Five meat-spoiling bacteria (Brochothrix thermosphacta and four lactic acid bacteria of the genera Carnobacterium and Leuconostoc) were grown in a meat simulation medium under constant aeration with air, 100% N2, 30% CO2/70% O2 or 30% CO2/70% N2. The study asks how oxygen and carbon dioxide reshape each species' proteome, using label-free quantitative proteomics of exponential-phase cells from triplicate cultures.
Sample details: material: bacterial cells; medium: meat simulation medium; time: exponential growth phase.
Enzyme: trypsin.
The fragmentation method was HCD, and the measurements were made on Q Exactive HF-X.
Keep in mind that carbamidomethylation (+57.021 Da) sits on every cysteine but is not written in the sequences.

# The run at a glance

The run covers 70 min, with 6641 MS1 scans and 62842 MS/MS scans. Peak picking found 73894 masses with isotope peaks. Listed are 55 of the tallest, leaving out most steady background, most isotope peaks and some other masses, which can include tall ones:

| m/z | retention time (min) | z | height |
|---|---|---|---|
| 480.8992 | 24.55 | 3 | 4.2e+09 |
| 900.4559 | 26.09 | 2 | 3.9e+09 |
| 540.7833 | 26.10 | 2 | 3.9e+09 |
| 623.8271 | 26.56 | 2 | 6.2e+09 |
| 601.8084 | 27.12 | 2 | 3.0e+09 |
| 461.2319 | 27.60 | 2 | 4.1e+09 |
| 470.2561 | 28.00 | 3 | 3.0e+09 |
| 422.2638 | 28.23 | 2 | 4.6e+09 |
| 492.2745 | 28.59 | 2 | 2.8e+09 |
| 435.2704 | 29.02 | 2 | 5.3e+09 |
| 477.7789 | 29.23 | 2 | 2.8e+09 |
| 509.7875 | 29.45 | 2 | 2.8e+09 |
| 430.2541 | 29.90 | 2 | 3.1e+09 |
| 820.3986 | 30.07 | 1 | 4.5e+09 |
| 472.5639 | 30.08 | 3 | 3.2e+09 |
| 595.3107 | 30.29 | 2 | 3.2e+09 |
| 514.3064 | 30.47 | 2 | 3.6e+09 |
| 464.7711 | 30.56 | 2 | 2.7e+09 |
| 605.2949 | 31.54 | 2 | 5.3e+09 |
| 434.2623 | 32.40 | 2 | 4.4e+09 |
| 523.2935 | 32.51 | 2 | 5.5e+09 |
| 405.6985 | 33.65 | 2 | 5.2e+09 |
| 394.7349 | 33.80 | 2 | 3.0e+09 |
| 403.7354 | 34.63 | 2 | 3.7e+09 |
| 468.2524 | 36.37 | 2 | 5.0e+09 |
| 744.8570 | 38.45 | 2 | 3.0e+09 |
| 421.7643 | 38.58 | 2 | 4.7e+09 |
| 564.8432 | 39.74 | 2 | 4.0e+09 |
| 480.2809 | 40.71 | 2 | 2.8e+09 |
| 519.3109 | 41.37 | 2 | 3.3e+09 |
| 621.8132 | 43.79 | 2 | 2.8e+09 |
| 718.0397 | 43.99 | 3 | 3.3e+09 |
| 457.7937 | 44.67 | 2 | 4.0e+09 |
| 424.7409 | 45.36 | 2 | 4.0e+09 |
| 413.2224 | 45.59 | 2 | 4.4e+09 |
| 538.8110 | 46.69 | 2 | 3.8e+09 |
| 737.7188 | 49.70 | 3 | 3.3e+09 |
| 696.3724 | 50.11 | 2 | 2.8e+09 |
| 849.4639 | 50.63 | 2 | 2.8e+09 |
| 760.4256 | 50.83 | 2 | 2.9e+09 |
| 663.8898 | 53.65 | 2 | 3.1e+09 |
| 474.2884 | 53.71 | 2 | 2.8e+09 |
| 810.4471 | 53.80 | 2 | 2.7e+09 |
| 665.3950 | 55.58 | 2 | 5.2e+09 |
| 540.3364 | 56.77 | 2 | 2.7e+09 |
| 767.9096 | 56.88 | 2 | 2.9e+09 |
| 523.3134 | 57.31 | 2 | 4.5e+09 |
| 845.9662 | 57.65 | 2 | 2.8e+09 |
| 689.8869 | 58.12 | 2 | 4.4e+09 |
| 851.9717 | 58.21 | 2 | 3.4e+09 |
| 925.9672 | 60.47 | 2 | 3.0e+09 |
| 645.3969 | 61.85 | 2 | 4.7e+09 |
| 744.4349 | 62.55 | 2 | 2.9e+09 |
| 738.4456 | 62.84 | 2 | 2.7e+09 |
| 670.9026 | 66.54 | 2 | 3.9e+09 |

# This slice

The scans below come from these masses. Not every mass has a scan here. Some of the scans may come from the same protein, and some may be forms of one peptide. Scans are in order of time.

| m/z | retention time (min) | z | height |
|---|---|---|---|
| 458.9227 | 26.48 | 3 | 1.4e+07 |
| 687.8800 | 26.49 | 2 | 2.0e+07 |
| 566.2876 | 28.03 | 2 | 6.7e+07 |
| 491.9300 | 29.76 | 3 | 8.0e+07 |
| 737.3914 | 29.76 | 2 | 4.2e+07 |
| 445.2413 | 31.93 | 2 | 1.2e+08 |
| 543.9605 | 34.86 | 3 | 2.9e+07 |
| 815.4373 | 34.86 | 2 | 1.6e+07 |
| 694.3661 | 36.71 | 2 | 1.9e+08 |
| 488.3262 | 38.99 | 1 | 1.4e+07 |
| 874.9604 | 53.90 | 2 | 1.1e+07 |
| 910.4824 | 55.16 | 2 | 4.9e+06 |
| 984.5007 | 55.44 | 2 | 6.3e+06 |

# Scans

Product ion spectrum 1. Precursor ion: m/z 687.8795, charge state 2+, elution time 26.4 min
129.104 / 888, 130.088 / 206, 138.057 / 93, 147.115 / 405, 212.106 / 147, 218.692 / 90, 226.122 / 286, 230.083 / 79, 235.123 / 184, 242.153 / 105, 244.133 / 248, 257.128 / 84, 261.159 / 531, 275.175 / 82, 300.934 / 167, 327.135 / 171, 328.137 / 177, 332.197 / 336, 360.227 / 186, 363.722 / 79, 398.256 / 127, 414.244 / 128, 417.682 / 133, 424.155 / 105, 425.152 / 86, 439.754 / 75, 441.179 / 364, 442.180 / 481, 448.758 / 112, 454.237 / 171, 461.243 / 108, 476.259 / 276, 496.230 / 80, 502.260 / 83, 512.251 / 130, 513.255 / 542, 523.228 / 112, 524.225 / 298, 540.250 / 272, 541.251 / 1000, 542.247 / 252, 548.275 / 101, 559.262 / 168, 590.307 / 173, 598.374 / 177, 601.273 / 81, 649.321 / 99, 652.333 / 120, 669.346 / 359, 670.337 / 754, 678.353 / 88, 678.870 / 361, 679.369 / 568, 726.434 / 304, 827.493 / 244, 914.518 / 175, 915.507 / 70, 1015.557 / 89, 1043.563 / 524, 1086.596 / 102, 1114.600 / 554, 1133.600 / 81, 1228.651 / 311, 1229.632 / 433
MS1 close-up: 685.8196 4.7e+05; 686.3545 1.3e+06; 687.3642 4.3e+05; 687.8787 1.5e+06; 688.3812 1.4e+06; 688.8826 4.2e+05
Match: RLQSLQTSEANK - almost certain
What each peak is: 129.10: y1-H2O; 130.09: y1-NH3; 147.12: y1; 244.13: y2-NH3; 261.16: y2; 332.20: y3; 363.72: b6 2+; 398.26: b3; 414.24: b7 2+; 448.76: b8-H2O 2+; 461.24: y4; 548.28: y5; 598.37: b5; 649.32: y6; 678.87: parent-H2O 2+; 679.37: parent-NH3 2+; 726.43: b6; 827.49: b7; 914.52: b8; 1043.56: b9; 1114.60: b10; 1228.65: b11

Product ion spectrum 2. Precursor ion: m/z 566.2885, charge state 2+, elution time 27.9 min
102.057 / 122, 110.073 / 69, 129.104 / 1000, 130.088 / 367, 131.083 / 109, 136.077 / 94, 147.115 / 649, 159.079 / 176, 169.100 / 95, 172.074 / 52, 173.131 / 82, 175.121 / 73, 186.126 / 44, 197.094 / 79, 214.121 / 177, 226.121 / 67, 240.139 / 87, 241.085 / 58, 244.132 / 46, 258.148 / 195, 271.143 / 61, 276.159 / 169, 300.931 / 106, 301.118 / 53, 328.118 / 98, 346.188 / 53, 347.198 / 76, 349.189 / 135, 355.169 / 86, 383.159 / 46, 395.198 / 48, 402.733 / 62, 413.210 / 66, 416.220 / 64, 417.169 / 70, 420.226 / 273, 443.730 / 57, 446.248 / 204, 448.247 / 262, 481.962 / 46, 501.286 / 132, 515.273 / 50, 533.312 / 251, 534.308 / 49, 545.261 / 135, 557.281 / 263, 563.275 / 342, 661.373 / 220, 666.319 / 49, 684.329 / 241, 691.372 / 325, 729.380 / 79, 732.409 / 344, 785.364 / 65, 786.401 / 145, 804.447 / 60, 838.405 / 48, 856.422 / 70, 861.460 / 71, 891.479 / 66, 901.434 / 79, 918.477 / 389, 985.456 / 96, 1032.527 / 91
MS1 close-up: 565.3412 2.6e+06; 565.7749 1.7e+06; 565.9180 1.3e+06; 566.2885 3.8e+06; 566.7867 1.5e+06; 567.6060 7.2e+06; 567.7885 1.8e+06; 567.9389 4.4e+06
Match: [Gln->pyro-Glu]-QESLKDTAEK - almost certain
What each peak is: 102.06: immonium E; 129.10: y1-H2O; 130.09: y1-NH3; 147.12: y1; 241.09: b2; 244.13: internal-KD; 258.15: y2-H2O; 276.16: y2; 328.12: b3; 346.19: y6 2+; 347.20: y3; 402.73: y7 2+; 416.22: internal-KDTA; 417.17: internal-DTAE; 446.25: y8 2+; 448.25: y4; 545.26: y5-H2O; 557.28: parent-H2O 2+; 563.28: y5; 666.32: b6-H2O; 684.33: b6; 691.37: y6; 785.36: b7; 804.45: y7; 838.41: b8-H2O; 856.42: b8; 891.48: y8; 985.46: b9

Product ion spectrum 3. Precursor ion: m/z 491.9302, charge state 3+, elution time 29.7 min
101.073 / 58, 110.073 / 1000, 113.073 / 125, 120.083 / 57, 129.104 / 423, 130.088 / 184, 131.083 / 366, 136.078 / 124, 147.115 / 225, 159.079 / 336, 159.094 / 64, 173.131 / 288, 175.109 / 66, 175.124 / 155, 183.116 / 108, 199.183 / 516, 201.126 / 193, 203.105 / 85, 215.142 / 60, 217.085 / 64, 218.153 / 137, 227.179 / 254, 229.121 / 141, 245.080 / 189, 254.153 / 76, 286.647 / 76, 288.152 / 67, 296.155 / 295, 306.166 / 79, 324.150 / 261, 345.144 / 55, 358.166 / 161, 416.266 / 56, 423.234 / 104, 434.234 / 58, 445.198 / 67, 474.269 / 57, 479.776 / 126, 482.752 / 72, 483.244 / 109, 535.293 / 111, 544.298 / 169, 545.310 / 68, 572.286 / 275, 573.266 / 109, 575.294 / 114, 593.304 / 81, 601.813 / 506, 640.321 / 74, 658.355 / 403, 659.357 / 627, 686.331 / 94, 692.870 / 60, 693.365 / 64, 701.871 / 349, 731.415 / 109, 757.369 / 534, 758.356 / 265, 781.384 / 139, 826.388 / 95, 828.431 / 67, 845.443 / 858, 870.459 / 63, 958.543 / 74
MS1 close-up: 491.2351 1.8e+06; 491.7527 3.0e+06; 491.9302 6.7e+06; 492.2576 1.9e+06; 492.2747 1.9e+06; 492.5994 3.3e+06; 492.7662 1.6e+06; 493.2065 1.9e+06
Match: ASLDEINKEQQAK - almost certain
What each peak is: 101.07: immonium Q; 129.10: y1-H2O; 130.09: y1-NH3; 131.08: a2; 147.12: y1; 159.08: b2; 201.13: y2-NH3; 218.15: y2; 254.15: b3-H2O; 358.17: internal-LDE; 423.23: y7 2+; 445.20: internal-SLDE; 474.27: y4; 479.78: y8 2+; 535.29: y9-H2O 2+; 544.30: y9 2+; 593.30: y10-NH3 2+; 601.81: y10 2+; 658.36: y11 2+; 692.87: y12-H2O 2+; 693.37: y12-NH3 2+; 701.87: y12 2+; 731.42: y6; 828.43: y7-NH3; 958.54: y8

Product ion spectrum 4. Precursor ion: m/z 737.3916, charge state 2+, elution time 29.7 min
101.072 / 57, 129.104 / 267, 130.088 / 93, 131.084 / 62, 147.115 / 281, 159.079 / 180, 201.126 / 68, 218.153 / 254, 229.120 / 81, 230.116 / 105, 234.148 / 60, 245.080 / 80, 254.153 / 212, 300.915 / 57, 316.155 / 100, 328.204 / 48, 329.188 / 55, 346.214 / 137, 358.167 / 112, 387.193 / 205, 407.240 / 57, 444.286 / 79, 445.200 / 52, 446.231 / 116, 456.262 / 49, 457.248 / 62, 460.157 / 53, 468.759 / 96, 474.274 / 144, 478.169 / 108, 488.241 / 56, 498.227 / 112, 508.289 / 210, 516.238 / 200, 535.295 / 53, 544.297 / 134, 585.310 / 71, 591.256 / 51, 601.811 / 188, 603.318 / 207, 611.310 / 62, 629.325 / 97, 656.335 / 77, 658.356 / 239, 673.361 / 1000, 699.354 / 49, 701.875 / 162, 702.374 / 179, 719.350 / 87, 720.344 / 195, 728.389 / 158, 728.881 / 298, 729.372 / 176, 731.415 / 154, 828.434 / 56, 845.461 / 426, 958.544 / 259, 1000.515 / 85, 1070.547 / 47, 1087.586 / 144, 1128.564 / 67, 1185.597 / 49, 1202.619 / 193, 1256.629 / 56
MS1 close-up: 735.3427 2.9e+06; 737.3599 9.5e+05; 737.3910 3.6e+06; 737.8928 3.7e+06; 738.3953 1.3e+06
Same neutral mass as scan 3, in a different charge state and at about the same time. Shared peaks include scan 3's y2, y4, y6, y8, y9 2+, y10 2+, y11 2+ and y12 2+.
Match: ASLDEINKEQQAK - almost certain
What each peak is: 101.07: immonium Q; 129.10: y1-H2O; 130.09: y1-NH3; 131.08: a2; 147.12: y1; 159.08: b2; 201.13: y2-NH3; 218.15: y2; 229.12: internal-LD; 245.08: internal-DE; 254.15: b3-H2O; 316.16: internal-SLD; 328.20: y3-H2O; 329.19: y3-NH3; 346.21: y3; 358.17: internal-LDE; 387.19: b4; 445.20: internal-SLDE; 456.26: y4-H2O; 457.25: y4-NH3; 474.27: y4; 488.24: a5; 498.23: b5-H2O; 516.24: b5; 535.30: y9-H2O 2+; 544.30: y9 2+; 585.31: y5-H2O; 601.81: y10 2+; 603.32: y5; 611.31: b6-H2O; 629.33: b6; 658.36: y11 2+; 701.88: y12 2+; 702.37: y12 2+ isotope; 728.39: parent-H2O 2+; 728.88: parent-NH3 2+; 731.42: y6; 828.43: y7-NH3; 845.46: y7; 958.54: y8; 1000.52: b9; 1087.59: y9; 1128.56: b10; 1185.60: y10-NH3; 1202.62: y10; 1256.63: b11

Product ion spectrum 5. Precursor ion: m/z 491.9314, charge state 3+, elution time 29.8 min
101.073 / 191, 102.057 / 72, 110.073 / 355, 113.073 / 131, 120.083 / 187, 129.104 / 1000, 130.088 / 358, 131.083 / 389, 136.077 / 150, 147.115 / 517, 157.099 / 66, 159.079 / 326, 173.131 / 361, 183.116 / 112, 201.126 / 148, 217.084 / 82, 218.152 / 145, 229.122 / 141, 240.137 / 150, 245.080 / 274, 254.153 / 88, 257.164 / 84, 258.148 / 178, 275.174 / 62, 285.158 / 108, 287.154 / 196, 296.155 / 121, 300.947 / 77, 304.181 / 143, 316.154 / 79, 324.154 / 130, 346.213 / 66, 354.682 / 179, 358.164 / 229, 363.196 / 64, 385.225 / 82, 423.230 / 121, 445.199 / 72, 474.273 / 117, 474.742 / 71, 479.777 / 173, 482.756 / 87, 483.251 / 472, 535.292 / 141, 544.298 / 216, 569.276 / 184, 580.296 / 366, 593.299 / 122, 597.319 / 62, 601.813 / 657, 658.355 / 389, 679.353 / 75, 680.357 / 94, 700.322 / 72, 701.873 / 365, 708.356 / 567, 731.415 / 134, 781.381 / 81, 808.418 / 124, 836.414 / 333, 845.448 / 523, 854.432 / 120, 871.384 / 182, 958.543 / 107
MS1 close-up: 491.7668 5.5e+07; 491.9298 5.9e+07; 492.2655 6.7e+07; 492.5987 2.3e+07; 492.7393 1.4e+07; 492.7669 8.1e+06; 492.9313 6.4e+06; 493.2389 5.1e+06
The same precursor as scan 3 and at about the same time. Shared peaks include scan 3's y6, y7 2+, y8, y8 2+, y9 2+, y10 2+, y11 2+ and y12 2+.
Match: ASLDEINKEQQAK - almost certain
What each peak is: 101.07: immonium Q; 102.06: immonium E; 129.10: y1-H2O; 130.09: y1-NH3; 131.08: a2; 147.12: y1; 159.08: b2; 201.13: y2-NH3; 217.08: internal-DE-CO; 218.15: y2; 229.12: internal-LD; 240.14: internal-KE-H2O; 245.08: internal-DE; 254.15: b3-H2O; 258.15: internal-KE; 316.15: internal-SLD; 346.21: y3; 358.16: internal-LDE; 423.23: y7 2+; 445.20: internal-SLDE; 474.27: y4; 479.78: y8 2+; 535.29: y9-H2O 2+; 544.30: y9 2+; 593.30: y10-NH3 2+; 601.81: y10 2+; 658.36: y11 2+; 701.87: y12 2+; 731.42: y6; 854.43: b8-NH3; 958.54: y8

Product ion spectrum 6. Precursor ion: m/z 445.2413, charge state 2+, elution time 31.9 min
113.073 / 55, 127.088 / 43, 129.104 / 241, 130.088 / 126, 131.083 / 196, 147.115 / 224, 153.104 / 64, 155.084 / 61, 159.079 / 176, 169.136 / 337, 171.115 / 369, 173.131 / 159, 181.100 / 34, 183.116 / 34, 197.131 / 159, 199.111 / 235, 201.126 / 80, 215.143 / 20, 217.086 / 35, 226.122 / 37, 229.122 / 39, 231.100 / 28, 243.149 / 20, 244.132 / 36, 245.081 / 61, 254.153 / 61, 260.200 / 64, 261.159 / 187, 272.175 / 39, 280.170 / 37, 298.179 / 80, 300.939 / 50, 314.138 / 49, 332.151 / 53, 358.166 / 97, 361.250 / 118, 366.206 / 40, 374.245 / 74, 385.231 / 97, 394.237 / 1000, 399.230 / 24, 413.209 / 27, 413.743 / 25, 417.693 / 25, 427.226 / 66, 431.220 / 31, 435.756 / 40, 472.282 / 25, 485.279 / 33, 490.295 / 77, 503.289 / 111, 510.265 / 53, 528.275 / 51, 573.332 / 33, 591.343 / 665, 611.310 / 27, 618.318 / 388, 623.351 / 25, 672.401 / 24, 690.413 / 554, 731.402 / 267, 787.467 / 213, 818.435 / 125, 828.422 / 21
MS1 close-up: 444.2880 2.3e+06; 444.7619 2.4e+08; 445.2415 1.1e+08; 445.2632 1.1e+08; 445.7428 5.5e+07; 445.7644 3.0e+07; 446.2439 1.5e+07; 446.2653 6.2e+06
Compared with scan 4, this peptide measures about 584.30 Da lighter. Shared peaks include that scan's b2 and y1. Moved by the same mass, divided by the ion's charge: scan 4's y7 to 261.16 (y2 here), y8 to 374.25 (y3 here), y9 to 503.29 (y4 here), y10 to 618.32 (y5 here), y11 2+ to 366.21 (y6 2+ here).
Match: ASLDEINK - almost certain
What each peak is: 129.10: y1-H2O; 130.09: y1-NH3; 131.08: a2; 147.12: y1; 159.08: b2; 243.15: y2-H2O; 244.13: y2-NH3; 254.15: b3-H2O; 261.16: y2; 358.17: internal-LDE; 366.21: y6 2+; 374.25: y3; 485.28: y4-H2O; 503.29: y4; 611.31: b6-H2O; 618.32: y5; 731.40: y6; 818.44: y7

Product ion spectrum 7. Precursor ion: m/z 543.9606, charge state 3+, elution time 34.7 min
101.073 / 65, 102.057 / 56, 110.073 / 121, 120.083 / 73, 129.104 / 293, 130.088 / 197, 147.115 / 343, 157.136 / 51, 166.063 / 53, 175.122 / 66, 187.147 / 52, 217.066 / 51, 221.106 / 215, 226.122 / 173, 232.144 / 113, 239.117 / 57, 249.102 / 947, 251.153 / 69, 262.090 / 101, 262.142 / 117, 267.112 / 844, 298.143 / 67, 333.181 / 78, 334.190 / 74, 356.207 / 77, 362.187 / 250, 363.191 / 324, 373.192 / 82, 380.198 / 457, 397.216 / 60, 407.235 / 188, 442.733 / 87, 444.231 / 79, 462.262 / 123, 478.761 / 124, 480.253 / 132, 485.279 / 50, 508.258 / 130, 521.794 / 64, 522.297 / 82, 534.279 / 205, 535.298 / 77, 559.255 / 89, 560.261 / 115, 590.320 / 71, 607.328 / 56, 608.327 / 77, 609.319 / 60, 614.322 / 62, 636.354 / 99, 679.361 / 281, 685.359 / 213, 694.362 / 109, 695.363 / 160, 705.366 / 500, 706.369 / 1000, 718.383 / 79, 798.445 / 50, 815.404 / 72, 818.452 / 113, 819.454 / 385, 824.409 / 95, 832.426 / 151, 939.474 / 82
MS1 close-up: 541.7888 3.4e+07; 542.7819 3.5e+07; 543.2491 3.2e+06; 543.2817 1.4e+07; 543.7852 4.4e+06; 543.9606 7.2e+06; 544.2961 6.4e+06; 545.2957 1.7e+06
Match: NKEIEALNQQVSEK - almost certain
What each peak is: 101.07: immonium Q; 102.06: immonium E; 129.10: y1-H2O; 130.09: y1-NH3; 147.12: y1; 226.12: b2-NH3; 363.19: y3; 462.26: y4; 485.28: b4; 590.32: y5; 614.32: b5; 685.36: b6; 694.36: y12 2+; 718.38: y6; 798.45: b7; 815.40: y7-NH3; 832.43: y7
Probably mixed in: EHLPQFADK (2+, m/z 542.78): 262.14: y2; 267.11: b2; 333.18: y3; 380.20: b3; 480.25: y4; 705.37: y6; 818.45: y7

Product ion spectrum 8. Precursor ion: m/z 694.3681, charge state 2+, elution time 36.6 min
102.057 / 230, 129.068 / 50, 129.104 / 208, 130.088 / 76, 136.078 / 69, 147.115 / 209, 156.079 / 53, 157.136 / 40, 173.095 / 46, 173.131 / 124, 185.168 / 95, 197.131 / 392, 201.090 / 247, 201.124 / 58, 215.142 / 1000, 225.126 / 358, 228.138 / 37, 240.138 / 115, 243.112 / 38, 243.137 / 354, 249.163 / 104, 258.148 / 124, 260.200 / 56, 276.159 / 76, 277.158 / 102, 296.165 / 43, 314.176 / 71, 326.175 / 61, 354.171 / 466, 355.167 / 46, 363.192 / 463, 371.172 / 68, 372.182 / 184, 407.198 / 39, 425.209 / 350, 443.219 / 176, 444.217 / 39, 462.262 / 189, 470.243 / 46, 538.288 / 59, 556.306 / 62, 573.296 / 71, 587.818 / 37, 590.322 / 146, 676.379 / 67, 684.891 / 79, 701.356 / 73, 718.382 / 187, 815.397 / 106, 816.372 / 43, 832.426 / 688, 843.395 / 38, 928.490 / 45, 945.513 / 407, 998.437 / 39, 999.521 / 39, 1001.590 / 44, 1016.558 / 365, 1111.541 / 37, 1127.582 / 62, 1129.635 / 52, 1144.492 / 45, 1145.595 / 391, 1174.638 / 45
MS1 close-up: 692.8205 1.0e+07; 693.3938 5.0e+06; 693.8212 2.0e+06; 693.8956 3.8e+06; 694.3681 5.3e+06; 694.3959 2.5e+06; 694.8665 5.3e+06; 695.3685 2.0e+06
Against scan 7, this peptide measures about 242.14 Da lighter. The peaks in common include that scan's y1, y3, y4, y5, y6 and y7. Shifted by that mass, divided by the ion's charge: that scan's b4 to 243.14 (b2 here), b5 to 372.18 (b3 here), b6 to 443.22 (b4 here), b7 to 556.31 (b5 here), y12 2+ to 573.30 (y10 2+ here).
Match: EIEALNQQVSEK - almost certain
What each peak is: 102.06: a1; 129.10: y1-H2O; 130.09: y1-NH3; 147.12: y1; 173.10: internal-EA-CO; 201.09: internal-EA; 215.14: a2; 225.13: b2-H2O; 228.14: internal-LN; 243.11: internal-NQ; 243.14: b2; 258.15: y2-H2O; 276.16: y2; 296.17: internal-IEA-H2O; 314.18: internal-IEA; 354.17: b3-H2O; 363.19: y3; 371.17: internal-NQQ; 372.18: b3; 425.21: b4-H2O; 443.22: b4; 444.22: internal-QVSE; 462.26: y4; 470.24: internal-NQQV; 556.31: b5; 573.30: y10 2+; 590.32: y5; 701.36: y6-NH3; 718.38: y6; 815.40: y7-NH3; 832.43: y7; 928.49: y8-NH3; 945.51: y8; 999.52: y9-NH3; 1016.56: y9; 1127.58: y10-H2O; 1145.60: y10

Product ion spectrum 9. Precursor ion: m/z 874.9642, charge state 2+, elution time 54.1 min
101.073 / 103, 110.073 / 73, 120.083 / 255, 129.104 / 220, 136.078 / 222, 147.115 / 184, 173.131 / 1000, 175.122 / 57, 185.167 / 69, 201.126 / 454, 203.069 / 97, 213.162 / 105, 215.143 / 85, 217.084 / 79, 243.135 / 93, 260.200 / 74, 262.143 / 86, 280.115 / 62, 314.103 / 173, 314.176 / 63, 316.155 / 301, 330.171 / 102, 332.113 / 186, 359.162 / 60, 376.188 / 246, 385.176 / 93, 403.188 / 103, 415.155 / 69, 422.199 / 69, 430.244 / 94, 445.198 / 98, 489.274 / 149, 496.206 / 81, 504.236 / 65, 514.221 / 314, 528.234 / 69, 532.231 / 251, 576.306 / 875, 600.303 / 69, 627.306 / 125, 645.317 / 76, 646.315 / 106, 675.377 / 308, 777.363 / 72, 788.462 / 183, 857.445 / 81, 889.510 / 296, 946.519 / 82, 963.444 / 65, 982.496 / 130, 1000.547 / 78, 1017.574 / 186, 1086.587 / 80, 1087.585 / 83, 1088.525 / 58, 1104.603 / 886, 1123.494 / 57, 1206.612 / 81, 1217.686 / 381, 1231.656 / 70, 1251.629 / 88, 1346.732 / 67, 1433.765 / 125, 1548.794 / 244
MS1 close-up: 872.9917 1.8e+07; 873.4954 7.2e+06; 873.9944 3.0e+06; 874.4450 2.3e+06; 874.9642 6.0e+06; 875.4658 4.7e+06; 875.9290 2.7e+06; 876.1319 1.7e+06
Match: TVDSEISQTLVSLNDK - almost certain
What each peak is: 101.07: immonium Q; 129.10: y1-H2O; 147.12: y1; 173.13: a2; 185.17: internal-LV-CO; 201.13: b2; 203.07: internal-DS; 213.16: internal-LV; 215.14: internal-TL; 217.08: internal-SE; 243.14: internal-EI; 262.14: y2; 314.10: internal-DSE-H2O; 316.16: b3; 330.17: internal-SEI; 332.11: internal-DSE; 359.16: y3-NH3; 376.19: y3; 385.18: b4-H2O; 403.19: b4; 445.20: internal-DSEI; 489.27: y4; 504.24: a5; 514.22: b5-H2O; 532.23: b5; 576.31: y5; 627.31: b6-H2O; 645.32: b6; 675.38: y6; 788.46: y7; 889.51: y8; 1000.55: y9-NH3; 1017.57: y9; 1086.59: y10-H2O; 1087.59: y10-NH3; 1104.60: y10; 1217.69: y11; 1346.73: y12; 1433.77: y13; 1548.79: y14

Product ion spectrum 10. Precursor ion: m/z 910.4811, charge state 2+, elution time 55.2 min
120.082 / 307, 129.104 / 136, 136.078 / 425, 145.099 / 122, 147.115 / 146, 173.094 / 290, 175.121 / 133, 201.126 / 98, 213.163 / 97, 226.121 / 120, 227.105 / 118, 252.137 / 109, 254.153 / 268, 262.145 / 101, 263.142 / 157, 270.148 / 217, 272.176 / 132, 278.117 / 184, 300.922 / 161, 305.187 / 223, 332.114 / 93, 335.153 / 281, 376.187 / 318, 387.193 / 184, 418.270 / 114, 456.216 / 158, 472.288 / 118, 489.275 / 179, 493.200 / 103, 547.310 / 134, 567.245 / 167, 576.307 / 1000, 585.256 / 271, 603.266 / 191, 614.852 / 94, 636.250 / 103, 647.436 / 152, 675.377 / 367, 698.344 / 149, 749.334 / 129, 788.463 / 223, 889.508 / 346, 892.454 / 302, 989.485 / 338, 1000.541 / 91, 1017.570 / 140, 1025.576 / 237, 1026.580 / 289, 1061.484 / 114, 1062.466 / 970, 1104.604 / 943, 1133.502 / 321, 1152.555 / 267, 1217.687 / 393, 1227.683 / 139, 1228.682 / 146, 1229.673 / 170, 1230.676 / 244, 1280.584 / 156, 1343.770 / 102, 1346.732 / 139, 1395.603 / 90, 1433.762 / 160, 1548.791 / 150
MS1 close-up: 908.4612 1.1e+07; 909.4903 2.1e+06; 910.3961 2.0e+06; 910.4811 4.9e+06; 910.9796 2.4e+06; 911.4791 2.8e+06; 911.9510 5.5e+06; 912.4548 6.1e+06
Compared with scan 9, the neutral mass is about 71.03 Da heavier. Shared peaks include that scan's y7, y8, y9, y10, y11, y12, y13 and y14. Shifted by that mass: scan 9's b3 to 387.19 (b4 here), b5 to 603.27 (b6 here).
Match: ATVDSEISQTLVSLNDK - almost certain
What each peak is: 129.10: y1-H2O; 145.10: a2; 147.12: y1; 173.09: b2; 201.13: internal-TV; 213.16: internal-LV; 254.15: b3-H2O; 262.15: y2; 332.11: internal-DSE; 376.19: y3; 387.19: b4; 456.22: b5-H2O; 489.28: y4; 576.31: y5; 585.26: b6-H2O; 603.27: b6; 675.38: y6; 698.34: b7-H2O; 788.46: y7; 889.51: y8; 1000.54: y9-NH3; 1017.57: y9; 1104.60: y10; 1217.69: y11; 1346.73: y12; 1433.76: y13; 1548.79: y14

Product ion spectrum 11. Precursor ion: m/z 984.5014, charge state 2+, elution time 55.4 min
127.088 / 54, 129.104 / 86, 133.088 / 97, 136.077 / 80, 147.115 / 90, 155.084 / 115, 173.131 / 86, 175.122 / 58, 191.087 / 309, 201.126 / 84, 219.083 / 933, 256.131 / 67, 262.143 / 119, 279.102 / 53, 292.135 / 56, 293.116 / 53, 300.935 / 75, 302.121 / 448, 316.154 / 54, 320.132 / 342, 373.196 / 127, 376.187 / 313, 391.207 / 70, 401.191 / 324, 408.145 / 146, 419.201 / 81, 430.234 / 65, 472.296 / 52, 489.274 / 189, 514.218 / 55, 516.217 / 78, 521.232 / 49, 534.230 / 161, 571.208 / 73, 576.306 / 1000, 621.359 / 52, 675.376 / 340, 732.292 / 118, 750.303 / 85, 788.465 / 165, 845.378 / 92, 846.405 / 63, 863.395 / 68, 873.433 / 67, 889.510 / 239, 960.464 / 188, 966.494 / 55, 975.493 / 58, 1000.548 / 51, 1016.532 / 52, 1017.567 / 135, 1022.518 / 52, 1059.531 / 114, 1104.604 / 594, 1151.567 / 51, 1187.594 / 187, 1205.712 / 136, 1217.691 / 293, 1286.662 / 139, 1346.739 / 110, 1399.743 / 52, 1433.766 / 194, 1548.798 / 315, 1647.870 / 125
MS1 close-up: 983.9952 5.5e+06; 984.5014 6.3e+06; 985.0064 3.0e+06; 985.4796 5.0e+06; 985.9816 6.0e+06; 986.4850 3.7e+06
Match: M[Oxidation]ATVDSEISQTLVSLNDK isolated at M+1 - almost certain
What each peak is: 129.10: y1-H2O; 147.12: y1; 155.08: b2-CH4SO; 173.13: internal-TV-CO; 191.09: a2; 201.13: internal-TV; 219.08: b2; 256.13: b3-CH4SO; 262.14: y2; 292.14: a3; 302.12: b3-H2O; 316.15: internal-TVD; 320.13: b3; 376.19: y3; 391.21: a4; 401.19: b4-H2O; 419.20: b4; 430.23: internal-ISQT; 489.27: y4; 516.22: b5-H2O; 534.23: b5; 576.31: y5; 675.38: y6; 732.29: b7-H2O; 750.30: b7; 788.47: y7; 845.38: b8-H2O; 863.40: b8; 889.51: y8; 975.49: parent-NH3 2+; 1000.55: y9-NH3; 1017.57: y9; 1104.60: y10; 1217.69: y11; 1346.74: y12; 1433.77: y13; 1548.80: y14; 1647.87: y15

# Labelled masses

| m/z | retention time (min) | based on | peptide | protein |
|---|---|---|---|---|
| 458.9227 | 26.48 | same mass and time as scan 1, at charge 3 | RLQSLQTSEANK | 3D domain-containing protein (A0AAW9JVB1) |
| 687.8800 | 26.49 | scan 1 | RLQSLQTSEANK | 3D domain-containing protein (A0AAW9JVB1) |
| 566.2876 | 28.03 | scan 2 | [Gln->pyro-Glu]-QESLKDTAEK | 3D domain-containing protein (A0AAW9JVB1) |
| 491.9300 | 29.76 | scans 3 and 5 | ASLDEINKEQQAK | 3D domain-containing protein (A0AAW9JVB1) |
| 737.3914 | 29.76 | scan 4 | ASLDEINKEQQAK | 3D domain-containing protein (A0AAW9JVB1) |
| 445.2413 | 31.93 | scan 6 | ASLDEINK | 3D domain-containing protein (A0AAW9JVB1) |
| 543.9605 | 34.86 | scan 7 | NKEIEALNQQVSEK | 3D domain-containing protein (A0AAW9JVB1) |
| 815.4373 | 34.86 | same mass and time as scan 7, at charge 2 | NKEIEALNQQVSEK | 3D domain-containing protein (A0AAW9JVB1) |
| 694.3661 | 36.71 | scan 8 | EIEALNQQVSEK | 3D domain-containing protein (A0AAW9JVB1) |
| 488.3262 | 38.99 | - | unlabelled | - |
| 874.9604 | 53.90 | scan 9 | TVDSEISQTLVSLNDK | 3D domain-containing protein (A0AAW9JVB1) |
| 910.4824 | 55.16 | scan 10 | ATVDSEISQTLVSLNDK | 3D domain-containing protein (A0AAW9JVB1) |
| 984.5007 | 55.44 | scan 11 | M[Oxidation]ATVDSEISQTLVSLNDK isolated at M+1 | 3D domain-containing protein (A0AAW9JVB1) |

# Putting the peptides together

- Scans 1, 2, 3, 4, 5, 6, 7, 8, 9, 10 and 11: 9 peptides of 3D domain-containing protein (RAK27_02780, A0AAW9JVB1). These scans cover residues 27-39, 43-84 and 102-113 of its 364 residues.